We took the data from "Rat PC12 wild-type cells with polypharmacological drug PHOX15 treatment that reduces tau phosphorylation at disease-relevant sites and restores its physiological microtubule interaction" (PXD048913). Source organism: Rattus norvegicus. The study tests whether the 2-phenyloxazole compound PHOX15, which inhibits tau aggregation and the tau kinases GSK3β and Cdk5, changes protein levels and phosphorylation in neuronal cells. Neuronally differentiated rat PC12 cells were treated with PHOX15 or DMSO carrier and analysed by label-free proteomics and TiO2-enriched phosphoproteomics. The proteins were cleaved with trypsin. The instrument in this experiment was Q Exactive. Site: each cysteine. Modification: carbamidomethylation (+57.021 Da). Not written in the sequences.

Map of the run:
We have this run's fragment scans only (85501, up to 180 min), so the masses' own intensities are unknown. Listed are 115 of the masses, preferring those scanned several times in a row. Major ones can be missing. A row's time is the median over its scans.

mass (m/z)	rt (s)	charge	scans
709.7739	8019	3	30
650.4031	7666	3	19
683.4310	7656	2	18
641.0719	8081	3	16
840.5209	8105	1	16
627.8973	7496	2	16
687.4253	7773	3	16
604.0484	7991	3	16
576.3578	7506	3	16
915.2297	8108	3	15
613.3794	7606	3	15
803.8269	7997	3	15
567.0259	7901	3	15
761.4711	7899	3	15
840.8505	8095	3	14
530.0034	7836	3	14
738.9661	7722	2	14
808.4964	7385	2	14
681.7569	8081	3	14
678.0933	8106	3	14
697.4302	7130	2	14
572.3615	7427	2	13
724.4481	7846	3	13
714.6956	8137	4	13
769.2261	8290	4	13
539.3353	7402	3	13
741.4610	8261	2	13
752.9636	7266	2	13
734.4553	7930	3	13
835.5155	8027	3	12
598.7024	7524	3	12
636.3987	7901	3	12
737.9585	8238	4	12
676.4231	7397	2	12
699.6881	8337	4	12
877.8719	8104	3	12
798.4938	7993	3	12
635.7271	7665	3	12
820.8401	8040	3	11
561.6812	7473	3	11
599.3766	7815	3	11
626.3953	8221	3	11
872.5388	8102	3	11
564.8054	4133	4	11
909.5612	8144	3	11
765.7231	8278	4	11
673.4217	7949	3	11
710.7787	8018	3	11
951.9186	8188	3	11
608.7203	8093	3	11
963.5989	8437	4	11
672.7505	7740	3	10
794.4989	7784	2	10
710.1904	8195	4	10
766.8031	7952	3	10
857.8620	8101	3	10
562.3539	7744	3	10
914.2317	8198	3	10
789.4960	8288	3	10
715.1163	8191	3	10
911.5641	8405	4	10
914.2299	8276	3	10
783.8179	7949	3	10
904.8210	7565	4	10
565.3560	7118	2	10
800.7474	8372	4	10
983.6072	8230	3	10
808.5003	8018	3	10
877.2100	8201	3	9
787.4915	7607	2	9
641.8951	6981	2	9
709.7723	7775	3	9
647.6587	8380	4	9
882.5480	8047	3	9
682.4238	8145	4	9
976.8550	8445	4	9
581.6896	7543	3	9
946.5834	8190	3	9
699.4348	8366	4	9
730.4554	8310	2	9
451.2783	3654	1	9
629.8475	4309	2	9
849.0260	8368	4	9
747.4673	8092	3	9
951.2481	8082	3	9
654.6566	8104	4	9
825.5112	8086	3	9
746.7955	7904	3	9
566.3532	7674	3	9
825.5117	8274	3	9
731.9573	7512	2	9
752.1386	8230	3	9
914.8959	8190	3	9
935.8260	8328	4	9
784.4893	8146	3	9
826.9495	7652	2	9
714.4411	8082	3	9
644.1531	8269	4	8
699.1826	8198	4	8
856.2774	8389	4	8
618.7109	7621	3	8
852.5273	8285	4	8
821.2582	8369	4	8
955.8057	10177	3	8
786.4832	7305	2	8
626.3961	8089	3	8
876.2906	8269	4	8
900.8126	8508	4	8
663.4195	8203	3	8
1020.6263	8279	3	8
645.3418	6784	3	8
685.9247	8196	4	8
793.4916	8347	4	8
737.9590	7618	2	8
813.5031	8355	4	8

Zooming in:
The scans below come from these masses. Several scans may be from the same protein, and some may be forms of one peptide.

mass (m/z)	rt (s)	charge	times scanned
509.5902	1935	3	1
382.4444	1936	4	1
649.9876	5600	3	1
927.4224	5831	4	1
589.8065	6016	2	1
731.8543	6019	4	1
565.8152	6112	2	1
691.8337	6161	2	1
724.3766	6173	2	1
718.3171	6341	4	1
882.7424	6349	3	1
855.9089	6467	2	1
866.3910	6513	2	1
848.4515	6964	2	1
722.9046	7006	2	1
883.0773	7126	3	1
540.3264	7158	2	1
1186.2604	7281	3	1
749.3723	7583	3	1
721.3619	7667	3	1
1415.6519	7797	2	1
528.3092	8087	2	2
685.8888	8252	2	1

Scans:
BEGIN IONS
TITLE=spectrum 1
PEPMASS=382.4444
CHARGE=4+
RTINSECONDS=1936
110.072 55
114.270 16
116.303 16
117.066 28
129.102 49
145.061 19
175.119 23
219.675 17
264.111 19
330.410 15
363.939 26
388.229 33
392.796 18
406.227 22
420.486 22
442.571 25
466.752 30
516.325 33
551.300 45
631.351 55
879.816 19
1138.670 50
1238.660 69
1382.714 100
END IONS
Peptide matches:
* GSGSHLNDKDKNVR (strong, 90%)
Fragment assignments:
110.07 → immonium H
117.07 → a2
145.06 → b2
175.12 → y1
388.23 → y3
442.57 → y11+++
516.33 → y4
551.30 → y9++
631.35 → y5
1238.66 → y10
1382.71 → y12

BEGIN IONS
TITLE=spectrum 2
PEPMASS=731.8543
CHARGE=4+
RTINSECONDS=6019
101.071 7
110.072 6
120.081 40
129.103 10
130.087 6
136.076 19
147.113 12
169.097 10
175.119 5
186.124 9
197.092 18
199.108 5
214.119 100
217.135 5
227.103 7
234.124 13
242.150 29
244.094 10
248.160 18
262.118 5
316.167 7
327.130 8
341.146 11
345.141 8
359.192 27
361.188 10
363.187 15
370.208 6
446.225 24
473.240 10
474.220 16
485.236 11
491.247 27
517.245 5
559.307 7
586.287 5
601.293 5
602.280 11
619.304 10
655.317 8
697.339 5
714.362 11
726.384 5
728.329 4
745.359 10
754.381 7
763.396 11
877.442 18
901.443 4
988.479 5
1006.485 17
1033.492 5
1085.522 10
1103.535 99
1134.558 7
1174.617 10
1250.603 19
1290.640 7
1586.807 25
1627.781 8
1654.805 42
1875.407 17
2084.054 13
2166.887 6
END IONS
Peptide matches:
* ARPSDQVFCYNPVTDCWSTVRPLR (strong, 90%)
Fragment assignments:
101.07 → immonium Q
120.08 → immonium F
136.08 → immonium Y
175.12 → y1
655.32 → b6
726.38 → a7
754.38 → b7
901.44 → b8
1174.62 → y9
1586.81 → y13
2166.89 → b18-NH3
Likely interfering peptide: VNFPENGFLSPDK, 2+, precursor 732.36. Ions: y1 147.11, b2 214.12, y3 359.19, b3 361.19, y4 446.23, y5 559.31, y7 763.40, y8 877.44, y9 1006.49, y10 1103.54, y11 1250.60

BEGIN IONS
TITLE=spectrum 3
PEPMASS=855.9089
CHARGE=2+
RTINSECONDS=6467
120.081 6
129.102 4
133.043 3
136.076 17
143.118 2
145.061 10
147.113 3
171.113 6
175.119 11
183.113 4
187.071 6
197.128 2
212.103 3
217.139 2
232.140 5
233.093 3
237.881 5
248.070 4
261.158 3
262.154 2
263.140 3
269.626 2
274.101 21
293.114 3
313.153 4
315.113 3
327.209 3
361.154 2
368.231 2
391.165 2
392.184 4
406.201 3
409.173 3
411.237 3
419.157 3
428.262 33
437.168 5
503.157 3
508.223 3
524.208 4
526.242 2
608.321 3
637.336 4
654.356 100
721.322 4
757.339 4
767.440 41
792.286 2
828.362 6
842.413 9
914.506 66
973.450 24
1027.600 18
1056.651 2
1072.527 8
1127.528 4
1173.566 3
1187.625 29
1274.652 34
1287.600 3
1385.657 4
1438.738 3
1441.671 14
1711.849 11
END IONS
Peptide matches:
* SGEYSCIFLPEPVGR (very strong, 99%)
Fragment assignments:
120.08 → immonium F
133.04 → immonium C(cam)
136.08 → immonium Y
145.06 → b2
175.12 → y1
187.07 → internal GE
197.13 → internal PV
232.14 → y2
248.07 → internal SC
261.16 → internal IF
274.10 → b3
293.11 → internal EY
361.15 → internal SCI
409.17 → a4
411.24 → y4-NH3
419.16 → b4-H2O
428.26 → y4
437.17 → b4
508.22 → internal SCIF
637.34 → y6-NH3
654.36 → y6
767.44 → y7
914.51 → y8
1027.60 → y9
1187.63 → y10
1274.65 → y11

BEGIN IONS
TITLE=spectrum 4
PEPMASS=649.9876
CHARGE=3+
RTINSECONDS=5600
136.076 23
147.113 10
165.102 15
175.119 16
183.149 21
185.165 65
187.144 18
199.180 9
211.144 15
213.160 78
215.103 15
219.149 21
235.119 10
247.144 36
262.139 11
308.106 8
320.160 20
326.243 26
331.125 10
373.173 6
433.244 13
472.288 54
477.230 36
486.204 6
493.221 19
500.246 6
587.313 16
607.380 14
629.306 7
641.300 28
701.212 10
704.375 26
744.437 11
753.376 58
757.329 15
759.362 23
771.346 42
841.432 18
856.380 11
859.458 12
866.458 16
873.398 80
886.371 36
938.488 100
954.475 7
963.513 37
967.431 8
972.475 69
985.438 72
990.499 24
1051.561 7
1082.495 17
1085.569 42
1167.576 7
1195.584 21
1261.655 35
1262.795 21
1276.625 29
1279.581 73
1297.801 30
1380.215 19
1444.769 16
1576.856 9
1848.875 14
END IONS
Peptide matches:
* VDERPCIDPLLYSQDK (very strong, 99%)
Fragment assignments:
136.08 → immonium Y
147.11 → y1
215.10 → b2
262.14 → y2
331.13 → internal SQD
373.17 → y3-NH3
477.23 → y4
486.20 → internal PCID
493.22 → b8++
500.25 → b4
587.31 → y10-H2O++
753.38 → y6
757.33 → b6
866.46 → y7
963.51 → y8
967.43 → b8-H2O
985.44 → b8
1082.50 → b9
1167.58 → a10
1195.58 → b10
1848.88 → y15

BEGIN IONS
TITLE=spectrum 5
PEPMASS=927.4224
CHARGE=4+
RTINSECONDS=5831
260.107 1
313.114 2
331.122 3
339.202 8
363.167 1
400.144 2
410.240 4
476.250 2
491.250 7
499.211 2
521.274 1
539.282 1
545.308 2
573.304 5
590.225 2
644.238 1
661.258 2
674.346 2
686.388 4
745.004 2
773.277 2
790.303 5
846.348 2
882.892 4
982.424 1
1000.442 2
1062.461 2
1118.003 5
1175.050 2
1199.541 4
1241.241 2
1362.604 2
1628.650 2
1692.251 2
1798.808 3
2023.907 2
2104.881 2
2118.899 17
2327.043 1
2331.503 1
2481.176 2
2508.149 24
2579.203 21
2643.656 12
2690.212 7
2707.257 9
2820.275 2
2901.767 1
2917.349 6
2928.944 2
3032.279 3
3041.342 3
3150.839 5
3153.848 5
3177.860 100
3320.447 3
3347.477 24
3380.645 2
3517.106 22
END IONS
Peptide matches:
* NSECVAEPIQAYIIPSGDAHQSEYIAPCDCRR (strong, 90%)
Fragment assignments:
313.11 → b3-H2O
331.12 → b3
339.20 → internal PIQ
363.17 → internal QAY
410.24 → internal PIQA
476.25 → internal IQAY
491.25 → y3
573.30 → internal PIQAY
590.23 → b5
644.24 → b6-NH3
661.26 → b6
686.39 → internal PIQAYI
773.28 → b7-NH3
790.30 → b7
846.35 → y6-NH3
982.42 → b9-H2O
1000.44 → b9
1199.54 → b11
1362.60 → b12
2118.90 → y18
2327.04 → y20-H2O
2508.15 → y21
2579.20 → y22
2690.21 → y23-NH3
2707.26 → y23
2820.28 → y24
2917.35 → y25

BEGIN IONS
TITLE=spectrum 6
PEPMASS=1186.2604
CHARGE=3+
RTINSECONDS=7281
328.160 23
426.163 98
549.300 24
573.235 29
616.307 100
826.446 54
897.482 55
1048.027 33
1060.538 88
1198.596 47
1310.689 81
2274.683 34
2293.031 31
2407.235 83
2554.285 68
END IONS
Peptide matches:
* QQADFVDLSFPTISSTGPNGAIIHYAPIPETNR (weak, 60%)
Fragment assignments:
328.16 → b3
426.16 → b4-NH3
573.24 → b5-NH3
616.31 → y5
826.45 → y7
897.48 → y8
1048.03 → y20++
1060.54 → y9
1310.69 → y11

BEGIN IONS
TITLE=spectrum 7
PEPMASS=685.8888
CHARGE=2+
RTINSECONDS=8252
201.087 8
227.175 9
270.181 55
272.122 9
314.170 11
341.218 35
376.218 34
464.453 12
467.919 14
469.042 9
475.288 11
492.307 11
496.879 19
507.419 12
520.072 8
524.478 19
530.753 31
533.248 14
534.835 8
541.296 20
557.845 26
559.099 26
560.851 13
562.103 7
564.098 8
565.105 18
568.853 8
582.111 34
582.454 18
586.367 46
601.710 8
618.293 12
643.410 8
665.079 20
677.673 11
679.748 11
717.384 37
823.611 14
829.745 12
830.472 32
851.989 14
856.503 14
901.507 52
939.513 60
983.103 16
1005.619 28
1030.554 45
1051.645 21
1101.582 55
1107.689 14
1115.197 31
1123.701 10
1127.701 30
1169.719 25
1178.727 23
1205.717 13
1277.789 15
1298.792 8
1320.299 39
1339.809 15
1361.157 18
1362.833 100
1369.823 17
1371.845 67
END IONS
Peptide matches:
* [Carbamyl]-LLAEALNQVTQK (moderate, 80%)
Fragment assignments:
270.18 → b2
272.12 → internal AEA
314.17 → internal LAE
341.22 → b3
376.22 → y3
475.29 → y4
541.30 → b5
717.38 → y6
830.47 → y7
901.51 → y8
1030.55 → y9
1101.58 → y10

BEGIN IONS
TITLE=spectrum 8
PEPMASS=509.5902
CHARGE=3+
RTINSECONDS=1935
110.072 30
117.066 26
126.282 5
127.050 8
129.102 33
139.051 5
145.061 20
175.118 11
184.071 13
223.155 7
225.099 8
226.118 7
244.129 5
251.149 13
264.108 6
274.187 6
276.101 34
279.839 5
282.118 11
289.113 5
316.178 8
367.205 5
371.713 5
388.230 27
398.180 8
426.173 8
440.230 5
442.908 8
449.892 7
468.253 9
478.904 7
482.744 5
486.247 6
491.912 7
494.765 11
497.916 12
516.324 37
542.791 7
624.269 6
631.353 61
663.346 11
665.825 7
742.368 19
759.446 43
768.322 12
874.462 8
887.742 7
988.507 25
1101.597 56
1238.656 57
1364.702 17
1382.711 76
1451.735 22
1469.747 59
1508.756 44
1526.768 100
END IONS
The same neutral mass as scan 1, at another charge and at about the same time. Shared peaks include that scan's b2, y1, y3, y4, y5, y10 and y12.
Peptide matches:
* GSGSHLNDKDKNVR (strong, 90%)
Fragment assignments:
110.07 → immonium H
117.07 → a2
127.05 → b2-H2O
145.06 → b2
175.12 → y1
184.07 → b3-H2O
223.16 → internal HL-CO
225.10 → internal SH
244.13 → internal DK
251.15 → internal HL
264.11 → internal GSH-H2O
274.19 → y2
282.12 → internal GSH
289.11 → b4
316.18 → y5++
371.71 → y6-NH3++
388.23 → y3
398.18 → a5
426.17 → b5
486.25 → y8-NH3++
494.77 → y8++
516.32 → y4
542.79 → y9-NH3++
631.35 → y5
663.35 → y11++
759.45 → y6
768.32 → b8
874.46 → y7
988.51 → y8
1101.60 → y9
1238.66 → y10
1364.70 → y12-H2O
1382.71 → y12
1451.74 → y13-H2O
1469.75 → y13
1526.77 → prec

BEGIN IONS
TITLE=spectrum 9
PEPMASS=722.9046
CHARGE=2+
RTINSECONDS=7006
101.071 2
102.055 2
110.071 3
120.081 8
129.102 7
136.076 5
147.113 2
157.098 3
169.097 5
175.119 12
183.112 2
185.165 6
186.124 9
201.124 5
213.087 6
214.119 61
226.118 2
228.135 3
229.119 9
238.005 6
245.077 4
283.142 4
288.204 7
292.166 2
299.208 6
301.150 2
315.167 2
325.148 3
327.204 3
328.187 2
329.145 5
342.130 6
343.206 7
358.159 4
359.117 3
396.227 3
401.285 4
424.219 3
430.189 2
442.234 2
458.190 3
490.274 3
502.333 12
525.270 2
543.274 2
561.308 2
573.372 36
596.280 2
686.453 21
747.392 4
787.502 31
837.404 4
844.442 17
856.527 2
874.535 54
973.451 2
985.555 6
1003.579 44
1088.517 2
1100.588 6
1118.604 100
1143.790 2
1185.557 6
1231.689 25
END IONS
Peptide matches:
* GGVLDESTIATILR (very strong, 99%)
Fragment assignments:
102.06 → immonium E
129.10 → internal GV-CO
157.10 → internal GV
175.12 → y1
186.12 → a3
201.12 → internal LD-CO
214.12 → b3
229.12 → internal LD
245.08 → internal DE
288.20 → y2
299.21 → a4
327.20 → b4
328.19 → internal VLD
358.16 → internal LDE
401.29 → y3
424.22 → b5-H2O
442.23 → b5
502.33 → y4
573.37 → y5
686.45 → y6
787.50 → y7
856.53 → y8-H2O
874.54 → y8
985.56 → y9-H2O
1003.58 → y9
1100.59 → y10-H2O
1118.60 → y10
1231.69 → y11

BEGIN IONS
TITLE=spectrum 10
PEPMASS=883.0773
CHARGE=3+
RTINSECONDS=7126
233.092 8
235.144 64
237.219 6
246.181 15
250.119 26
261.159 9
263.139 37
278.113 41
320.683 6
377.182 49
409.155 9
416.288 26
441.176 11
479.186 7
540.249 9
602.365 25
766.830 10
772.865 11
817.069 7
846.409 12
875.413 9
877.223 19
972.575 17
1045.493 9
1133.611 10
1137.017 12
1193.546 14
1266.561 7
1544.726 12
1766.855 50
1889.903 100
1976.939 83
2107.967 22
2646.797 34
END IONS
Peptide matches:
* VYNYMSPTFCDHCGSLLWGLVK (very strong, 99%)
Fragment assignments:
235.14 → a2
246.18 → y2
250.12 → internal YN-CO
263.14 → b2
278.11 → internal YN
377.18 → b3
409.16 → internal NYM
416.29 → y4
441.18 → internal YNY
540.25 → b4
602.37 → y5
772.87 → y13++
846.41 → y14++
972.58 → y9
1045.49 → y18-H2O++
1544.73 → y13
1889.90 → y16
1976.94 → y17
2107.97 → y18

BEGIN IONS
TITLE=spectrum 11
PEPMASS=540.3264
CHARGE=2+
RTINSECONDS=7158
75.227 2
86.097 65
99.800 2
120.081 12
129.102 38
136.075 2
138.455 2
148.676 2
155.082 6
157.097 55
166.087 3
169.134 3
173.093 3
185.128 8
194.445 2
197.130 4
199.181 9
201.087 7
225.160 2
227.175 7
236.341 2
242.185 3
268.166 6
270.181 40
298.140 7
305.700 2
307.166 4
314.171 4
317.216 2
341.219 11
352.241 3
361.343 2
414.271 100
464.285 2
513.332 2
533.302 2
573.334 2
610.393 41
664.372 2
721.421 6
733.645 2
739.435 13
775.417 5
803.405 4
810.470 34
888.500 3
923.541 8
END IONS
Peptide matches:
* [Carbamyl]-LLAEPVPGIK (strong, 90%)
Fragment assignments:
86.10 → immonium L/I
129.10 → a1
155.08 → internal PG
157.10 → b1
169.13 → internal PV-CO
173.09 → internal AE-CO
185.13 → internal LA
197.13 → internal PV
201.09 → internal AE
242.19 → a2
268.17 → internal PGI
270.18 → b2
298.14 → internal AEP
305.70 → y6++
314.17 → internal LAE
317.22 → y3
341.22 → b3
414.27 → y4
464.29 → internal PVPGI
610.39 → y6
721.42 → y7-H2O
739.44 → y7
810.47 → y8

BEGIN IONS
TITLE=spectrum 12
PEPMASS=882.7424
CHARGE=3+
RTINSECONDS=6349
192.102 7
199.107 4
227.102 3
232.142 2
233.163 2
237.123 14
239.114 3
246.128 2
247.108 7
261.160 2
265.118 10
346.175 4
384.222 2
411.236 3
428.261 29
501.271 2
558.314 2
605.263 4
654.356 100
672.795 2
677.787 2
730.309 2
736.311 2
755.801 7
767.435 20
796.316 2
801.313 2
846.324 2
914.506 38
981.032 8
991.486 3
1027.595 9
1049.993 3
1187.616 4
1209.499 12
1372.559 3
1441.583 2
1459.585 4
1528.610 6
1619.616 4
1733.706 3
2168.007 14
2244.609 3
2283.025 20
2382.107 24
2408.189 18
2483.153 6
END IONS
Compared with scan 3, the neutral mass is about 935.40 Da heavier. Recurring here: that scan's y2, y4, y6, y7, y8, y9 and y10. Shifted by that mass: scan 3's b3 to 1209.50 (b11 here), b4 to 1372.56 (b12 here).
Peptide matches:
* YTVDADDRSGEYSCIFLPEPVGR (very strong, 99%)
Fragment assignments:
199.11 → internal PE-CO
227.10 → internal PE
232.14 → y2
233.16 → internal IF-CO
237.12 → a2
247.11 → b2-H2O
261.16 → internal IF
265.12 → b2
346.18 → b3-H2O
384.22 → y7++
411.24 → y4-NH3
428.26 → y4
605.26 → b11++
654.36 → y6
677.79 → b12-H2O++
730.31 → b13++
767.44 → y7
801.31 → b14-H2O++
914.51 → y8
991.49 → y17++
1027.60 → y9
1187.62 → y10
1209.50 → b11
1372.56 → b12
1441.58 → b13-H2O
1459.59 → b13
1619.62 → b14
2168.01 → y19
2283.03 → y20
2382.11 → y21
2483.15 → y22

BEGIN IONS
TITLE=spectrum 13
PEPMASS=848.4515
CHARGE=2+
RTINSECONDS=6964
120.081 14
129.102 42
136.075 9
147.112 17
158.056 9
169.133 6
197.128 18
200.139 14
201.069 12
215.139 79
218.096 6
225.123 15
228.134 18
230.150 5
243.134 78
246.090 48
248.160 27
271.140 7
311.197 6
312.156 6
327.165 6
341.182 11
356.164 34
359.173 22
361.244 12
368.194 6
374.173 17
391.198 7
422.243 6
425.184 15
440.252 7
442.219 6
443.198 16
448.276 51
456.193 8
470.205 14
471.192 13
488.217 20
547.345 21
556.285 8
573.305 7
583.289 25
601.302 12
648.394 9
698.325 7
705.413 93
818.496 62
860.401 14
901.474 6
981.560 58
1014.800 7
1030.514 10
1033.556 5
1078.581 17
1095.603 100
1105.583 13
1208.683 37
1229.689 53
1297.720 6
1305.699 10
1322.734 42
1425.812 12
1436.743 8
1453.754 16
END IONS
Peptide matches:
* ELMNLNYLGTVSLTK (very strong, 99%)
Fragment assignments:
129.10 → y1-H2O
136.08 → immonium Y
147.11 → y1
200.14 → internal NL-CO
215.14 → a2
218.10 → internal MN-CO
225.12 → b2-H2O
228.13 → internal NL
230.15 → y2-H2O
243.13 → b2
246.09 → internal MN
248.16 → y2
356.16 → b3-H2O
359.17 → internal LMN
361.24 → y3
374.17 → b3
391.20 → internal LNY
448.28 → y4
470.21 → b4-H2O
471.19 → b4-NH3
488.22 → b4
547.35 → y5
573.31 → a5
583.29 → b5-H2O
601.30 → b5
648.39 → y6
705.41 → y7
818.50 → y8
860.40 → b7-H2O
981.56 → y9
1078.58 → y10-NH3
1095.60 → y10
1208.68 → y11
1305.70 → y12-NH3
1322.73 → y12
1436.74 → y13-NH3

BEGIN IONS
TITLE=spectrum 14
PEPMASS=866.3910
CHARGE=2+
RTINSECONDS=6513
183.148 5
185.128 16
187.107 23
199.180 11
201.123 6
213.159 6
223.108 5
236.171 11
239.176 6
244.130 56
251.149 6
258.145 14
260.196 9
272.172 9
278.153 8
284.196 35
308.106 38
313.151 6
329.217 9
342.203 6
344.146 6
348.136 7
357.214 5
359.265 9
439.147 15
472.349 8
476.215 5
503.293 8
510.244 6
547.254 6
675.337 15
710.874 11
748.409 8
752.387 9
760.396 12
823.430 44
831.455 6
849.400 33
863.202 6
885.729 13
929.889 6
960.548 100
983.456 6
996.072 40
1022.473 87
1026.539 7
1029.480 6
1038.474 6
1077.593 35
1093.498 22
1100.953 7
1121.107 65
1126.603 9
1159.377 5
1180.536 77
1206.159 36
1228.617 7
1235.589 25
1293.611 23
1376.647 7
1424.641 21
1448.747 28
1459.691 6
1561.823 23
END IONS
Peptide matches:
* FCMISAPFCDSQLR (strong, 90%)
Fragment assignments:
308.11 → b2
439.15 → b3
503.29 → y4
547.25 → y9++
1022.47 → y8
1093.50 → y9
1180.54 → y10
1293.61 → y11
1424.64 → y12
Likely interfering peptide: SVGLSYAPTLLGRPSSDNPNVLVLK, 3+, precursor 866.48. Ions: b2 187.11, b3 244.13, y2 260.20, b4 357.21, y3 359.27, y4 472.35

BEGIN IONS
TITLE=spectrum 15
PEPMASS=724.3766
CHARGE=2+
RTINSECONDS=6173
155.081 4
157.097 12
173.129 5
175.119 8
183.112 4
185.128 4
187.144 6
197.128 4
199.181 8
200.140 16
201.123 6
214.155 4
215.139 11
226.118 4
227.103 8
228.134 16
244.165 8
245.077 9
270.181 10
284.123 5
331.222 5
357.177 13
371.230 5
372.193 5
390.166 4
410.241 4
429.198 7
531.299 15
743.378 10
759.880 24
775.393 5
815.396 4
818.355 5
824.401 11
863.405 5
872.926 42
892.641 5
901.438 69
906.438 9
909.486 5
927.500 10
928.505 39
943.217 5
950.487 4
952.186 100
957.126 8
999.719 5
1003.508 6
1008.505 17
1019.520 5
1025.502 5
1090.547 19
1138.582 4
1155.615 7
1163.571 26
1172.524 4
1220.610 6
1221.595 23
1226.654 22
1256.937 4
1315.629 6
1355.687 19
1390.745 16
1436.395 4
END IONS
Peptide matches:
* NIEYPVDLEISR (strong, 90%)
Fragment assignments:
175.12 → y1
200.14 → a2
228.13 → b2
357.18 → b3
928.51 → y8
1220.61 → y10
Likely interfering peptide: GVLTGPEYEALDALPDAERR, 3+, precursor 724.70. Ions: b2 157.10, b3 270.18, y2 331.22, b4 371.23, y4 531.30, y6 743.38, y8 927.50, y10 1155.62, y11 1226.65, y12 1355.69

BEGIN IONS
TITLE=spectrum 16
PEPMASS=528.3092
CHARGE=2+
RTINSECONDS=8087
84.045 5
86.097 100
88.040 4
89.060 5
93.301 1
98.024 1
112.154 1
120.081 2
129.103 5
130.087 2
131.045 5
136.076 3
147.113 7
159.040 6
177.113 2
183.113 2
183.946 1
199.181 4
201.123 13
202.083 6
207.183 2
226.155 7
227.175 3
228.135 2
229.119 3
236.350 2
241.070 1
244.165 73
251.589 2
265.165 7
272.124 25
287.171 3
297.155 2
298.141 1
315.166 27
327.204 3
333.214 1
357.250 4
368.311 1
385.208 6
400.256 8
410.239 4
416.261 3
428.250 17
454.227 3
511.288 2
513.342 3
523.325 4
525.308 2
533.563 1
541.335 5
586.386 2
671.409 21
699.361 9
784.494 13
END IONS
Peptide matches:
* [Carbamyl]-DILSNLIPK (strong, 90%)
Fragment assignments:
86.10 → immonium L/I
88.04 → immonium D
129.10 → y1-H2O
130.09 → y1-NH3
131.05 → a1
147.11 → y1
159.04 → b1
183.11 → internal LS-H2O
199.18 → internal IL-CO
201.12 → internal LS
202.08 → internal SN
226.16 → y2-H2O
227.18 → internal IL
228.14 → internal NL
244.17 → y2
272.12 → b2
297.16 → internal LSN-H2O
315.17 → internal LSN
327.20 → y6-H2O++
357.25 → y3
385.21 → b3
428.25 → internal ILSN
454.23 → b4-H2O
671.41 → y6
699.36 → b6
784.49 → y7

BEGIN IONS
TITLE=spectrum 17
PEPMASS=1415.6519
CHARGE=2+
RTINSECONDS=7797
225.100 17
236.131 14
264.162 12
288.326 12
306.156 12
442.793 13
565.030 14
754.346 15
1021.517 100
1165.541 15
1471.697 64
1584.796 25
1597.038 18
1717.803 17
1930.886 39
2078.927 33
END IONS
Peptide matches:
* LDWSHNFTNMLGYTEPQFTELMR (weak, 60%)
Fragment assignments:
225.10 → internal SH
306.16 → y2
1021.52 → y8
1471.70 → y12
1584.80 → y13
1930.89 → y16

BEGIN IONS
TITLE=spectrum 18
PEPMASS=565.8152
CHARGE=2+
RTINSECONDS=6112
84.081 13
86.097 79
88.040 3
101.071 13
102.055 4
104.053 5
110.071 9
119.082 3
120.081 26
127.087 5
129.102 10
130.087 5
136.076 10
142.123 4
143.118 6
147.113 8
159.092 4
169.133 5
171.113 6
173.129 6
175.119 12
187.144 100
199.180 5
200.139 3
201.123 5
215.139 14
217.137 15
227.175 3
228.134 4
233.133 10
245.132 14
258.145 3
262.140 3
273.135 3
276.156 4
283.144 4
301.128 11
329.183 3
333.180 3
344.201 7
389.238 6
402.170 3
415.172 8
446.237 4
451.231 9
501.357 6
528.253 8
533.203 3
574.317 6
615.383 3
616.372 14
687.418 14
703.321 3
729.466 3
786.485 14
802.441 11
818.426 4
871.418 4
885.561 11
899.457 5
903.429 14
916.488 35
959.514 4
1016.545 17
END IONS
Peptide matches:
* TINWNLLEK (very strong, 99%)
Fragment assignments:
84.08 → immonium K-NH3
86.10 → immonium L/I
102.06 → immonium E
129.10 → y1-H2O
130.09 → y1-NH3
147.11 → y1
159.09 → immonium W
187.14 → a2
199.18 → internal LL-CO
200.14 → internal IN-CO
215.14 → b2
227.18 → internal LL
228.13 → internal IN
258.15 → y2-H2O
273.14 → internal NW-CO
276.16 → y2
301.13 → internal NW
329.18 → b3
389.24 → y3
415.17 → internal NWN
528.25 → internal INWN
616.37 → y5
802.44 → y6
899.46 → y7-NH3
916.49 → y7

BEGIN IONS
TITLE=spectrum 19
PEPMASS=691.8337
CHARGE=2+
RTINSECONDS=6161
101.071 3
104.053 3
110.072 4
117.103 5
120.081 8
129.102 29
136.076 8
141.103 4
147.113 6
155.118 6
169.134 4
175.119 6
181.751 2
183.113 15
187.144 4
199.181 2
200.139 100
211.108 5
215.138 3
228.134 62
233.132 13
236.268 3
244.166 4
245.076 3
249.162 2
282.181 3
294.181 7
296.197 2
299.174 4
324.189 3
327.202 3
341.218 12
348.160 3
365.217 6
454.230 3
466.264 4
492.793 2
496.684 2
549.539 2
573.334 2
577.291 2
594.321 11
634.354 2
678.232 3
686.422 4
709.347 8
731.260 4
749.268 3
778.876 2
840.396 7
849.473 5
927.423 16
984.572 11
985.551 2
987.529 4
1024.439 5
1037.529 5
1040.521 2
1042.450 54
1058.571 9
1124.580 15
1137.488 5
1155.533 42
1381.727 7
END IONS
Peptide matches:
* NLIDSMDQTAFK (very strong, 99%)
Fragment assignments:
101.07 → immonium Q
104.05 → immonium M
120.08 → immonium F
129.10 → y1-H2O
147.11 → y1
200.14 → a2
211.11 → b2-NH3
228.13 → b2
294.18 → y2
324.19 → b3-NH3
341.22 → b3
365.22 → y3
466.26 → y4
577.29 → y5-NH3
594.32 → y5
709.35 → y6
840.40 → y7
927.42 → y8
1024.44 → y9-H2O
1042.45 → y9
1155.53 → y10

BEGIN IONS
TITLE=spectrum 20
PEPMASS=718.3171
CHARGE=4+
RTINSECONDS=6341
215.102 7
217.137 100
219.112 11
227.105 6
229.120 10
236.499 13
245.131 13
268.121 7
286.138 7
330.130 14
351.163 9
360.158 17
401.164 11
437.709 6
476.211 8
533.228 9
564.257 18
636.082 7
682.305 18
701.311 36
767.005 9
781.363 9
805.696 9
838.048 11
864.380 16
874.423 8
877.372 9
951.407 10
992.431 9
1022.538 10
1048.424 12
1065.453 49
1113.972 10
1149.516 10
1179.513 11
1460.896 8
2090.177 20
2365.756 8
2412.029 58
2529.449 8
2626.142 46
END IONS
Peptide matches:
* MIDVDALTDKECDWLNSYHQTCR (strong, 90%)
Fragment assignments:
215.10 → internal DV
217.14 → a2
229.12 → internal ID
245.13 → b2
286.14 → internal VDA
330.13 → internal DVD
351.16 → y5++
360.16 → b3
401.16 → internal DVDA
476.21 → y7++
533.23 → y8++
564.26 → y4
701.31 → y5
864.38 → y6
951.41 → y7
1048.42 → y8-NH3
1065.45 → y8
2412.03 → y19
2626.14 → y21

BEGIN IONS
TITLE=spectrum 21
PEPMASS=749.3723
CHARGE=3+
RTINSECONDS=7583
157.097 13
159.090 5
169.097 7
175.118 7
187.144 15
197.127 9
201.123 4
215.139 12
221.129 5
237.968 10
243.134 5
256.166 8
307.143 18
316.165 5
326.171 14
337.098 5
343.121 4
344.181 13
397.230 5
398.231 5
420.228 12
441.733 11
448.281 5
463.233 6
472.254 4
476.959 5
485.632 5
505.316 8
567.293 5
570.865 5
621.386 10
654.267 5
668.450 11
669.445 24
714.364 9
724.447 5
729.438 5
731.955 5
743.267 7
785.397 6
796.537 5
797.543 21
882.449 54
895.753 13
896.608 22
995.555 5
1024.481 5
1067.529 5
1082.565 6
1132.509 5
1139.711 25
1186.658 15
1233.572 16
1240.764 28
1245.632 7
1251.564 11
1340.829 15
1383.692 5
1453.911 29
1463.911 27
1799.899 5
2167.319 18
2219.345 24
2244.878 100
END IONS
Peptide matches:
* LTELMFEHYSIPAFFLCK (very strong, 99%)
Fragment assignments:
187.14 → a2
197.13 → b2-H2O
215.14 → b2
307.14 → y2
316.17 → internal PAF
326.17 → b3-H2O
344.18 → b3
420.23 → y3
441.73 → y7++
463.23 → internal PAFF
567.29 → y4
714.36 → y5
785.40 → y6
882.45 → y7
995.56 → y8
1082.57 → y9
1233.57 → b10-H2O
1245.63 → y10
1251.56 → b10

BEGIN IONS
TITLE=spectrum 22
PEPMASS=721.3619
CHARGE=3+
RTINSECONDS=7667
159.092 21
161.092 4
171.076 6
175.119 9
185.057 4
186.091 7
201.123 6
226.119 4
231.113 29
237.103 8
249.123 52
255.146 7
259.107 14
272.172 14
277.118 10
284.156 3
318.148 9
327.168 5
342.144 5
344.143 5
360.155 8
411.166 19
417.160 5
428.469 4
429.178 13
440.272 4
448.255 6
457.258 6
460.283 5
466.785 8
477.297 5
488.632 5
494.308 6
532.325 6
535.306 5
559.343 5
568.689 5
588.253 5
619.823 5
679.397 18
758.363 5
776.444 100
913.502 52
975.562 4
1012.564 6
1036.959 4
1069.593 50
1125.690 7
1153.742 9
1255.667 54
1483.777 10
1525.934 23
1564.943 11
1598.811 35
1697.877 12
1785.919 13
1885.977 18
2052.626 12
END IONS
Peptide matches:
* EFTSVDDLWGVHPFFIPR (very strong, 99%)
Fragment assignments:
159.09 → immonium W
175.12 → y1
249.12 → a2
255.15 → y2-NH3
259.11 → b2-H2O
272.17 → y2
277.12 → b2
344.14 → internal DDL
360.16 → b3-H2O
417.16 → internal SVDD
457.26 → y7++
532.33 → y4
535.31 → y9++
619.82 → y10-NH3++
679.40 → y5
776.44 → y6
913.50 → y7
1012.56 → y8
1069.59 → y9
1255.67 → y10
1483.78 → y12
1598.81 → y13
1697.88 → y14
1885.98 → y16

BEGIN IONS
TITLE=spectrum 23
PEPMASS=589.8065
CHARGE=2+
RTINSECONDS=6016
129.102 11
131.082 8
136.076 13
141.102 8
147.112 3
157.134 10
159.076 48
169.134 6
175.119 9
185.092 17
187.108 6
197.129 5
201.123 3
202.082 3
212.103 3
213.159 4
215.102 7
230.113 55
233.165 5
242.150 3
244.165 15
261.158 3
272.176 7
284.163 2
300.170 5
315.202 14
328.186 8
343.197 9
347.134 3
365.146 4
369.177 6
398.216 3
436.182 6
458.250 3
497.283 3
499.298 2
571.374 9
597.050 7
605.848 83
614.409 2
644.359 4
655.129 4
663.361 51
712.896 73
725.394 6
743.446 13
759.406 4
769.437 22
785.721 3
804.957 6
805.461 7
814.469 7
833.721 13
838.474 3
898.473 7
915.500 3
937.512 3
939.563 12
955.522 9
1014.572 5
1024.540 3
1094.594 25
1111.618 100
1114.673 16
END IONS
Peptide matches:
* [Carbamyl]-ASYAVSEAIPK (very weak, 30%)
Fragment assignments:
129.10 → y1-H2O
136.08 → immonium Y
147.11 → y1
202.08 → b2
244.17 → y2
347.13 → b3-H2O
365.15 → b3
436.18 → b4
644.36 → y6
814.47 → y8

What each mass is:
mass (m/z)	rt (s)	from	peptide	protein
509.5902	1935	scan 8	GSGSHLNDKDKNVR	Bsg
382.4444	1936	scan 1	GSGSHLNDKDKNVR	Bsg
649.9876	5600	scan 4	VDERPCIDPLLYSQDK	Pofut2
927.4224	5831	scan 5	NSECVAEPIQAYIIPSGDAHQSEYIAPCDCRR	Xpnpep1
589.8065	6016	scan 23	[Carbamyl]-ASYAVSEAIPK (only a guess)	Xpnpep1, if the peptide is right
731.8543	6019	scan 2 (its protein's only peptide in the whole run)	ARPSDQVFCYNPVTDCWSTVRPLR	Kbtbd11 (rests on one peptide)
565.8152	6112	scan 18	TINWNLLEK	Prkcd
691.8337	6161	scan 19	NLIDSMDQTAFK	Prkcd
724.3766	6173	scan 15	NIEYPVDLEISR	Usp10
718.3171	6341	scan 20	MIDVDALTDKECDWLNSYHQTCR	Xpnpep1
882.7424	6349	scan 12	YTVDADDRSGEYSCIFLPEPVGR	Bsg
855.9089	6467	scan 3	SGEYSCIFLPEPVGR	Bsg
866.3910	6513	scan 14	FCMISAPFCDSQLR	Ncapd2
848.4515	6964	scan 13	ELMNLNYLGTVSLTK	Dhrs7
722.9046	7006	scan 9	GGVLDESTIATILR	Oxsr1
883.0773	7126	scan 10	VYNYMSPTFCDHCGSLLWGLVK	a variant or close relative of Prkcd
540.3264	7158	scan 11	[Carbamyl]-LLAEPVPGIK	Ube2n
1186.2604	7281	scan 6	QQADFVDLSFPTISSTGPNGAIIHYAPIPETNR (uncertain)	Xpnpep1, if the peptide is right
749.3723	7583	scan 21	LTELMFEHYSIPAFFLCK	Actl6a
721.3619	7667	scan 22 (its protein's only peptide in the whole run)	EFTSVDDLWGVHPFFIPR	Mdn1 (rests on one peptide)
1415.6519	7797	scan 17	LDWSHNFTNMLGYTEPQFTELMR (uncertain)	a variant or close relative of Cs, if the peptide is right
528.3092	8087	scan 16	[Carbamyl]-DILSNLIPK	Cs
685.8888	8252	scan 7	[Carbamyl]-LLAEALNQVTQK (uncertain)	Prkcd, if the peptide is right

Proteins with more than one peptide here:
- Scans 1, 3, 8 and 12: 3 peptides of Basigin (Bsg, P26453). These scans cover residues 190-212 and 370-383 of its 388 residues.
- Scans 5 and 20: 2 peptides of Xaa-Pro aminopeptidase 1 (Xpnpep1, O54975). These scans cover residues 19-50 and 571-593 of its 623 residues. Scans 6 and 23 may belong here too.
- Scans 10, 18 and 19: 3 peptides of Protein kinase C delta type (Prkcd, P09215) or of its close relatives. Scan 7 may belong here too.